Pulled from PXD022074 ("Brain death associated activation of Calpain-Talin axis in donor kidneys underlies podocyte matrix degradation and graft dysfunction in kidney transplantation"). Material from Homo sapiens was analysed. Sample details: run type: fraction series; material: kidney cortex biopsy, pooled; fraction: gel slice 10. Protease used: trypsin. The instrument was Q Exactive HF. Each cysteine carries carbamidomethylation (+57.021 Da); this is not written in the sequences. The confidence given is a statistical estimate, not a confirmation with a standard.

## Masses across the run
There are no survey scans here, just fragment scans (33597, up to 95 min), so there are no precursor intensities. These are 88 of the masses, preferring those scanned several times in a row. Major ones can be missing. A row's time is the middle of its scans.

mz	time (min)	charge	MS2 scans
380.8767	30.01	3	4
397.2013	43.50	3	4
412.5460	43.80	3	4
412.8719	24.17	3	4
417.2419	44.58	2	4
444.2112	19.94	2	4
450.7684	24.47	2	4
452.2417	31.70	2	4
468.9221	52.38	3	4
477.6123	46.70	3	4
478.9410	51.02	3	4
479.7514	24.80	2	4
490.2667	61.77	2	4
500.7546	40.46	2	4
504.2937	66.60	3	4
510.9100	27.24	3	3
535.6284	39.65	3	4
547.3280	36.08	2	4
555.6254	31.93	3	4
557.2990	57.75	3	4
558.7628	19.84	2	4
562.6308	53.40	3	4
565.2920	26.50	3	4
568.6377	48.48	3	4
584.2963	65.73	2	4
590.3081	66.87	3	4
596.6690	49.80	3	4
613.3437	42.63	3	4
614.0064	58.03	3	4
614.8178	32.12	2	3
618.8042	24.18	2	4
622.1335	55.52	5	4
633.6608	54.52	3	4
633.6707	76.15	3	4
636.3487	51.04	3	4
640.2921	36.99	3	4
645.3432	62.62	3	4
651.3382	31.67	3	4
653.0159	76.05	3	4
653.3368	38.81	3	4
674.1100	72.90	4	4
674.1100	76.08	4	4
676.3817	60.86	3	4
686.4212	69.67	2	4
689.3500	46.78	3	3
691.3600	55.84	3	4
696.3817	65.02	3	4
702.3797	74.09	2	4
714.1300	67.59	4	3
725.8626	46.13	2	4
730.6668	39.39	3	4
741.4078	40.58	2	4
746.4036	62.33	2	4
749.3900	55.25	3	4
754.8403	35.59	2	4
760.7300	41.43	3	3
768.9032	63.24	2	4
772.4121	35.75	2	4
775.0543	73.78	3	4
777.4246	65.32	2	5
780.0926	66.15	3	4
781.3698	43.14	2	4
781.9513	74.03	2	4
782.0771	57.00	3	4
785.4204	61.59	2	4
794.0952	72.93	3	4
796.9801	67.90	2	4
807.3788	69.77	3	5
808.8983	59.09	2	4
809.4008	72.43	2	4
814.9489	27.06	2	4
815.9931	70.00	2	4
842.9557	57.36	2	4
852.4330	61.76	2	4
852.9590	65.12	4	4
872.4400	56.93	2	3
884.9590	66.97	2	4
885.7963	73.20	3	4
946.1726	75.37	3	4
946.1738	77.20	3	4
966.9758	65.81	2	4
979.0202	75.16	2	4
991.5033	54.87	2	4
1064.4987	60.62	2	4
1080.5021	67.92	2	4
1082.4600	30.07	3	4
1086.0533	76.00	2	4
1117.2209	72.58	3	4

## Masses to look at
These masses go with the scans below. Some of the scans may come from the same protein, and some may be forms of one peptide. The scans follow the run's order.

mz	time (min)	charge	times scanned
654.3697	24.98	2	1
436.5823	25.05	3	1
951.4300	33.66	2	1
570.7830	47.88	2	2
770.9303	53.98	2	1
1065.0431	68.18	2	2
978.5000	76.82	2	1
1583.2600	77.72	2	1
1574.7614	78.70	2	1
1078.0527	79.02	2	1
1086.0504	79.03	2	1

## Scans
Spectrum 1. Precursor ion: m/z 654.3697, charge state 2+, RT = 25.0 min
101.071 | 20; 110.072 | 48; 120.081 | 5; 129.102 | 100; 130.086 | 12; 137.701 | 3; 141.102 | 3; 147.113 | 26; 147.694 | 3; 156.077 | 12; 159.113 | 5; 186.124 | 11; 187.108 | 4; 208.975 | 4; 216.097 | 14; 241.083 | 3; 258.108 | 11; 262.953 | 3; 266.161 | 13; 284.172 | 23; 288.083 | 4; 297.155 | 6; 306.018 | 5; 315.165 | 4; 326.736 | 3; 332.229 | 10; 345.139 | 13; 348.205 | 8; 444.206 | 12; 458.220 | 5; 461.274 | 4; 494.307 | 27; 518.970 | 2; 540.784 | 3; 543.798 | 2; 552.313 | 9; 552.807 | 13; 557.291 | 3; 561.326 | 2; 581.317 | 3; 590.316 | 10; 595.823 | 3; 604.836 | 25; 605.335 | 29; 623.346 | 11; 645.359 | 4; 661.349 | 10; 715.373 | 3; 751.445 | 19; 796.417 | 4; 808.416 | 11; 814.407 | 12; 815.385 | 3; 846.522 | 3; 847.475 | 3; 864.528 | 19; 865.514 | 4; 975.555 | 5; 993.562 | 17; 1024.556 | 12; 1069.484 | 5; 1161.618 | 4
Best hit: VSQELKEPLHK
Confidence in the match: confident
Source protein: Bcl-2-like protein 13 (BCL2L13, Q9BXK5)
Labelled peaks: imm Q 101.071 | imm H 110.072 | y(1)-H2O 129.102 | y(1)-NH3 130.086 | y(1) 147.113 | a(2) 159.113 | b(2) 187.108 | int. SQ 216.097 | int. QE 258.108 | y(2)-H2O 266.161 | y(2) 284.172 | b(3)-H2O 297.155 | b(3) 315.165 | int. SQE 345.139 | int. PLH 348.205 | b(4) 444.206 | int. SQEL 458.220 | y(4) 494.307 | y(9)-H2O^2 552.313 | y(9)-NH3^2 552.807 | b(5) 557.291 | y(9)^2 561.326 | b(10)^2 581.317 | y(10)-H2O^2 595.823 | y(10)^2 604.836 | y(5)-H2O 605.335 | y(5) 623.346 | prec-H2O^2 645.359 | y(6) 751.445 | b(7)-H2O 796.417 | y(7)-H2O 846.522 | y(7) 864.528 | y(8)-H2O 975.555 | y(8) 993.562 | b(9) 1024.556 | b(10) 1161.618

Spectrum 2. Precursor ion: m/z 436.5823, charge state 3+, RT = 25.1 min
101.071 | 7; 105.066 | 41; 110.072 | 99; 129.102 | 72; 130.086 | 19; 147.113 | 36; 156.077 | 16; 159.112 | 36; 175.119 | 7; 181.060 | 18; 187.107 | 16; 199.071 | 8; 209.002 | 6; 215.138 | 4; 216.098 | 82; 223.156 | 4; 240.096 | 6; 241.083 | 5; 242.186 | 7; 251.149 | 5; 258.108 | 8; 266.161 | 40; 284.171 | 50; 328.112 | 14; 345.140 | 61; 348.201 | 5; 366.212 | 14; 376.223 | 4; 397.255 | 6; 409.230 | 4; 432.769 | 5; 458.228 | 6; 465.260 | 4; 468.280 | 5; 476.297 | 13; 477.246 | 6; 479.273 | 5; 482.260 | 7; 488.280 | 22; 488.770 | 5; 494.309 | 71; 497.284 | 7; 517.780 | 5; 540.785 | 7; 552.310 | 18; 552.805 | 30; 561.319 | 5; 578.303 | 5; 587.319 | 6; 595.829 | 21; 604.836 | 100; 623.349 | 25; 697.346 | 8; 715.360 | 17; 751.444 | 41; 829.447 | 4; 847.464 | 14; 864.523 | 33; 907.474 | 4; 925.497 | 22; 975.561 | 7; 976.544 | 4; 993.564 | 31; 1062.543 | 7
The same neutral mass as scan 1, in a different charge state and at about the same time. Shared peaks include scan 1's y(2), y(4), y(5), y(6), y(7), y(8), y(9)^2 and y(10)^2.
Best hit: VSQELKEPLHK
Confidence in the match: confident
Source protein: Bcl-2-like protein 13 (BCL2L13, Q9BXK5)
Labelled peaks: imm Q 101.071 | imm H 110.072 | y(1)-H2O 129.102 | y(1)-NH3 130.086 | y(1) 147.113 | a(2) 159.112 | b(2) 187.107 | int. SQ 216.098 | int. LH-CO 223.156 | int. QE-H2O 240.096 | int. LK 242.186 | int. LH 251.149 | int. QE 258.108 | y(2)-H2O 266.161 | y(2) 284.171 | int. SQE 345.140 | int. PLH 348.201 | y(6)^2 376.223 | y(3) 397.255 | y(7)^2 432.769 | int. LKEP 468.280 | y(4)-H2O 476.297 | int. EPLH 477.246 | y(8)-H2O^2 488.280 | y(8)-NH3^2 488.770 | y(4) 494.309 | y(8)^2 497.284 | y(9)-H2O^2 552.310 | y(9)-NH3^2 552.805 | y(9)^2 561.319 | y(10)-H2O^2 595.829 | y(10)^2 604.836 | y(5) 623.349 | y(6) 751.444 | y(7) 864.523 | y(8)-H2O 975.561 | y(8)-NH3 976.544 | y(8) 993.564

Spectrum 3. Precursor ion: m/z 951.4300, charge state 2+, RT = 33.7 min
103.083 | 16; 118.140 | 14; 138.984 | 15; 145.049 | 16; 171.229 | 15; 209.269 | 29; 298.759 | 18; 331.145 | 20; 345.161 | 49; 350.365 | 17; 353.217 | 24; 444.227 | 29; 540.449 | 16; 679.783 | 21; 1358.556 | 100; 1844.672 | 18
Best hit: IACVVPSECEKYCGTK picked at isotope +1
Confidence in the match: tentative
Source protein: Sodium/glucose cotransporter 1 (SLC5A1, P13866), if the peptide is right
Labelled peaks: int. ACV 331.145 | b(3) 345.161 | b(4) 444.227 | y(11)^2 679.783 | y(11) 1358.556

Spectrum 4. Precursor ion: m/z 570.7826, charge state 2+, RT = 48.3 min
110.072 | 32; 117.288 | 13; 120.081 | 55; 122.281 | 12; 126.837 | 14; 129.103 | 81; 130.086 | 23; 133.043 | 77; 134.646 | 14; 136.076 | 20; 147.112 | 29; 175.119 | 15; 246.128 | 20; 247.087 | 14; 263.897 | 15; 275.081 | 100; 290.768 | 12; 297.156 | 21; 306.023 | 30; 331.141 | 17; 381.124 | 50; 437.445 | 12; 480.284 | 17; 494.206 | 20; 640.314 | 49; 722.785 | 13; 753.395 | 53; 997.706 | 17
Best hit: GGCILCGYLK
Confidence in the match: confident
Source protein: Sodium/glucose cotransporter 1 (SLC5A1, P13866)
Labelled peaks: y(1)-H2O 129.103 | y(1)-NH3 130.086 | imm C(cam) 133.043 | imm Y 136.076 | y(1) 147.112 | a(3) 247.087 | b(3) 275.081 | int. GCI 331.141 | int. CGY 381.124 | y(4) 480.284 | int. LCGY 494.206 | y(5) 640.314 | y(6) 753.395

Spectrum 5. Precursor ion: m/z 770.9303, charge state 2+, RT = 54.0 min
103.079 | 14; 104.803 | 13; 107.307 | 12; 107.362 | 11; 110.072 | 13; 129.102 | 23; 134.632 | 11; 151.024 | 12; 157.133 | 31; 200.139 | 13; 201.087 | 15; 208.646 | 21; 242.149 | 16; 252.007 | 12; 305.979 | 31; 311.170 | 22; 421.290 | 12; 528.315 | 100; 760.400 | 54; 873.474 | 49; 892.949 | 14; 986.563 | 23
Best hit: AIGAQNLLTMPGGVAK
Confidence in the match: fairly confident
Source protein: SH3 domain-binding protein 2 (SH3BP2, P78314)
Labelled peaks: y(1)-H2O 129.102 | a(2) 157.133 | y(2)-H2O 200.139 | b(3) 242.149 | int. PGGV 311.170 | y(6) 528.315 | y(8) 760.400 | y(9) 873.474 | y(10) 986.563

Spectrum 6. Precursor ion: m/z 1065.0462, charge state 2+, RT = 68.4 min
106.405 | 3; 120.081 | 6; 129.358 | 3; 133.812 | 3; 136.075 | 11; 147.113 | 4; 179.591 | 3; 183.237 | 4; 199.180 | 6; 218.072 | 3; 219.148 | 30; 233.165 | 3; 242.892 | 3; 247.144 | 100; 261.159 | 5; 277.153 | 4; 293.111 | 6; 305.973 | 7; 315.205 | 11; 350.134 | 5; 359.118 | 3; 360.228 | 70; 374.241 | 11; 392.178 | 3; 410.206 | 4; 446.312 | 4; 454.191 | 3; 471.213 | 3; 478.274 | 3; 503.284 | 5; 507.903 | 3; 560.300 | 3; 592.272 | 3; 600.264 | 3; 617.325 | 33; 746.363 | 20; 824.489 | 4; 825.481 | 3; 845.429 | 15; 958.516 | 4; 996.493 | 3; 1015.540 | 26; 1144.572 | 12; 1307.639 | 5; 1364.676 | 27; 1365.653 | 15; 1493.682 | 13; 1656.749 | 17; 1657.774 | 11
Best hit: VFLIYEGYEGLVEGGENIK
Confidence in the match: confident
Source protein: ATP-dependent 6-phosphofructokinase, liver type (PFKL, P17858)
Labelled peaks: imm F 120.081 | imm Y 136.075 | y(1) 147.113 | a(2) 219.148 | int. FL-CO 233.165 | b(2) 247.144 | int. FL 261.159 | int. IY 277.153 | int. YE 293.111 | int. YEG 350.134 | b(3) 360.228 | y(3) 374.241 | y(4) 503.284 | y(5) 560.300 | y(6) 617.325 | y(7) 746.363 | y(8) 845.429 | y(9) 958.516 | y(10) 1015.540 | y(11) 1144.572 | y(12) 1307.639 | y(13) 1364.676 | y(14) 1493.682 | y(15) 1656.749

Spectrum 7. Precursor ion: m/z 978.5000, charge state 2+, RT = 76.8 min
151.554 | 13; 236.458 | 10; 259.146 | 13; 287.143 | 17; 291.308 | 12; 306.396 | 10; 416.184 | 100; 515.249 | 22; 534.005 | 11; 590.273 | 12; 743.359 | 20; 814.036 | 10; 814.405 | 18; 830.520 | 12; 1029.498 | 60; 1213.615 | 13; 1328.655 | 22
Best hit: [+42.0106]-IMEVIDAITTTAQSHQR
Confidence in the match: tentative
Source protein: ATP-dependent 6-phosphofructokinase, liver type (PFKL, P17858), if the peptide is right
Labelled peaks: a(2) 259.146 | b(2) 287.143 | b(3) 416.184 | b(4) 515.249 | b(6) 743.359 | b(7) 814.405 | y(9) 1029.498 | y(11) 1213.615 | y(12) 1328.655

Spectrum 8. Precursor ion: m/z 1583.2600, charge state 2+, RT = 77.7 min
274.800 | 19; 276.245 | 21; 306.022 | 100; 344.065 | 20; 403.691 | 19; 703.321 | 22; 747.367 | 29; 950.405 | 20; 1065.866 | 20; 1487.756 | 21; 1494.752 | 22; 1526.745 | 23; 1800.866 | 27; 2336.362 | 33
Best hit: MGMEAVM[+15.9949]ALLEATPDTPACVVTLSGNQSVR picked at isotope +1
Confidence in the match: doubtful
Other contenders: MGM[+15.9949]EAVMALLEATPDTPACVVTLSGNQSVR picked at isotope +1 [doubtful]; M[+15.9949]GMEAVMALLEATPDTPACVVTLSGNQSVR picked at isotope +1 [doubtful]
The site of the modification is ambiguous.
Source protein: ATP-dependent 6-phosphofructokinase, liver type (PFKL, P17858), if the peptide is right
Labelled peaks under the best match: y(7) 747.367 | b(9) 950.405 | y(14) 1487.756 | y(17) 1800.866

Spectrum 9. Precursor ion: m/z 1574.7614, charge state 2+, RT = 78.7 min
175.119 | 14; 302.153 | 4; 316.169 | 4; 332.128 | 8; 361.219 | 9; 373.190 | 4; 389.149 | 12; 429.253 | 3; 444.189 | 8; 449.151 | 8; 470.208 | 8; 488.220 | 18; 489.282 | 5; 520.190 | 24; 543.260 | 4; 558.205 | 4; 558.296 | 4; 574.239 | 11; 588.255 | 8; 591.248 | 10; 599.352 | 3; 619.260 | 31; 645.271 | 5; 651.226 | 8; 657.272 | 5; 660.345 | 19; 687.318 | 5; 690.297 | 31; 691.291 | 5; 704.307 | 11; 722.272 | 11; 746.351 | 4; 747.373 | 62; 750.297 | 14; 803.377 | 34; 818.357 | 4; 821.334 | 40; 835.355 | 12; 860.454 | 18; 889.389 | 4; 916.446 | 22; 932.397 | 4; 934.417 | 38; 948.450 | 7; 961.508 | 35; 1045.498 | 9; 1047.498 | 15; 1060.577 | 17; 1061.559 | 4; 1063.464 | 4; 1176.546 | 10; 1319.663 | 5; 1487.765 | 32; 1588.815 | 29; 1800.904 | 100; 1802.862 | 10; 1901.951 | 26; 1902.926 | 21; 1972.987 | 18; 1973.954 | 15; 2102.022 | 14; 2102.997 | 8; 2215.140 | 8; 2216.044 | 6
Best hit: MGMEAVMALLEATPDTPACVVTLSGNQSVR
Confidence in the match: confident
Source protein: ATP-dependent 6-phosphofructokinase, liver type (PFKL, P17858)
Labelled peaks: y(1) 175.119 | int. AVM 302.153 | int. MAL 316.169 | int. MEA 332.128 | y(3) 361.219 | int. AVMA 373.190 | int. GMEA 389.149 | int. MALL 429.253 | b(4) 449.151 | y(4) 489.282 | b(5) 520.190 | b(6) 619.260 | y(6) 660.345 | y(7) 747.373 | b(7) 750.297 | b(8) 821.334 | y(8) 860.454 | b(9) 934.417 | y(9) 961.508 | b(10) 1047.498 | y(10) 1060.577 | b(11) 1176.546 | y(12) 1319.663 | y(14) 1487.765 | y(15) 1588.815 | y(17) 1800.904 | y(18) 1901.951 | y(19) 1972.987 | y(20) 2102.022 | y(21) 2215.140

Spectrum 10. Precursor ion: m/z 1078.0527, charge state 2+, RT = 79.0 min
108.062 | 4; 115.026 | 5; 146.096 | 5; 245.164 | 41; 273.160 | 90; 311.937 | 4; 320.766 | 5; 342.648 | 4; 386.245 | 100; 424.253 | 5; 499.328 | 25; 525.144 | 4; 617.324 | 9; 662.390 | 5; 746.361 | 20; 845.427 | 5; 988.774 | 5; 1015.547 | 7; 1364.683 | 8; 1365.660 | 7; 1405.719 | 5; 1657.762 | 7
Against scan 6, this peptide measures about 26.01 Da heavier. Recurring here: scan 6's y(6), y(7), y(8), y(10) and y(13). Shifted by that mass: scan 6's b(2) to 273.160, b(3) to 386.245.
Best hit: [+26.0157]-VFLIYEGYEGLVEGGENIK
Confidence in the match: fairly confident
Source protein: ATP-dependent 6-phosphofructokinase, liver type (PFKL, P17858)
Labelled peaks: a(2) 245.164 | b(2) 273.160 | b(3) 386.245 | b(4) 499.328 | y(6) 617.324 | b(5) 662.390 | y(7) 746.361 | y(8) 845.427 | y(10) 1015.547 | y(13) 1364.683

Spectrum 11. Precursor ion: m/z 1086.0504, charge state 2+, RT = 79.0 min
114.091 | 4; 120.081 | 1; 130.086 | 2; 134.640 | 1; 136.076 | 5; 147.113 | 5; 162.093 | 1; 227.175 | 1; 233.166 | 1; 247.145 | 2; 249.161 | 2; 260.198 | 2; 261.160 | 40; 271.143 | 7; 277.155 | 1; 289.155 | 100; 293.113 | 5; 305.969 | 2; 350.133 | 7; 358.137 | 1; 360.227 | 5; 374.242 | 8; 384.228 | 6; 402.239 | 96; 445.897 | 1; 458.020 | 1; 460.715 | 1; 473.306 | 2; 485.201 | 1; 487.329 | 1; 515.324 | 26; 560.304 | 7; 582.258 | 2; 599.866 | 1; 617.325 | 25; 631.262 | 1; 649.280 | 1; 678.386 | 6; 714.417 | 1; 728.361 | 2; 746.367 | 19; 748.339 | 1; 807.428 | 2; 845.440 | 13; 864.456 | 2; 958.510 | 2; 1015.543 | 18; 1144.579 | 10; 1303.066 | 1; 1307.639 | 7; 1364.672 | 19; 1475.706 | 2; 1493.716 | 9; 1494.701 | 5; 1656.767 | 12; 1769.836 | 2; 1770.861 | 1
Compared with scan 6, this peptide measures about 42.01 Da heavier. The peaks in common include scan 6's y(7), y(8), y(9), y(10), y(11), y(12), y(13) and y(15). Moved by the same mass: scan 6's b(2) to 289.155, b(3) to 402.239.
Best hit: [+42.0106]-VFLIYEGYEGLVEGGENIK
Confidence in the match: fairly confident
Source protein: ATP-dependent 6-phosphofructokinase, liver type (PFKL, P17858)
Labelled peaks: a(1) 114.091 | imm F 120.081 | y(1)-NH3 130.086 | imm Y 136.076 | y(1) 147.113 | int. LI 227.175 | int. IY-CO 249.161 | y(2) 260.198 | a(2) 261.160 | b(2)-H2O 271.143 | int. IY 277.155 | b(2) 289.155 | int. YE 293.113 | int. YEG 350.133 | int. GGEN 358.137 | y(3) 374.242 | b(3)-H2O 384.228 | b(3) 402.239 | a(4) 487.329 | b(4) 515.324 | y(5) 560.304 | y(6) 617.325 | b(5) 678.386 | y(7)-H2O 728.361 | y(7) 746.367 | b(6) 807.428 | y(8) 845.440 | b(7) 864.456 | y(9) 958.510 | y(10) 1015.543 | y(11) 1144.579 | y(12) 1307.639 | y(13) 1364.672 | y(14)-H2O 1475.706 | y(14) 1493.716 | y(15) 1656.767 | y(16) 1769.836

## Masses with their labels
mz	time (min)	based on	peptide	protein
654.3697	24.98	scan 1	VSQELKEPLHK	BCL2L13
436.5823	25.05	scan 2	VSQELKEPLHK	BCL2L13
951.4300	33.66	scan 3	IACVVPSECEKYCGTK picked at isotope +1 (uncertain)	SLC5A1, if the peptide is right
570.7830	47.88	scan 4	GGCILCGYLK	SLC5A1
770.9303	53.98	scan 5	AIGAQNLLTMPGGVAK	SH3BP2
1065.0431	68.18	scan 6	VFLIYEGYEGLVEGGENIK	PFKL
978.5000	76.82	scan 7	[+42.0106]-IMEVIDAITTTAQSHQR (only a guess)	PFKL, if the peptide is right
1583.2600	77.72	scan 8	MGMEAVM[+15.9949]ALLEATPDTPACVVTLSGNQSVR picked at isotope +1 (only a guess)	PFKL, if the peptide is right
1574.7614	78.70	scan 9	MGMEAVMALLEATPDTPACVVTLSGNQSVR	PFKL
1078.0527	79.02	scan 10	[+26.0157]-VFLIYEGYEGLVEGGENIK	PFKL
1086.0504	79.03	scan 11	[+42.0106]-VFLIYEGYEGLVEGGENIK	PFKL

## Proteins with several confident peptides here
- Scans 6, 9, 10 and 11: 2 peptides of ATP-dependent 6-phosphofructokinase, liver type (PFKL, P17858). These scans cover residues 48-66 and 316-345 of its 780 residues. Scans 7 and 8 may belong here too.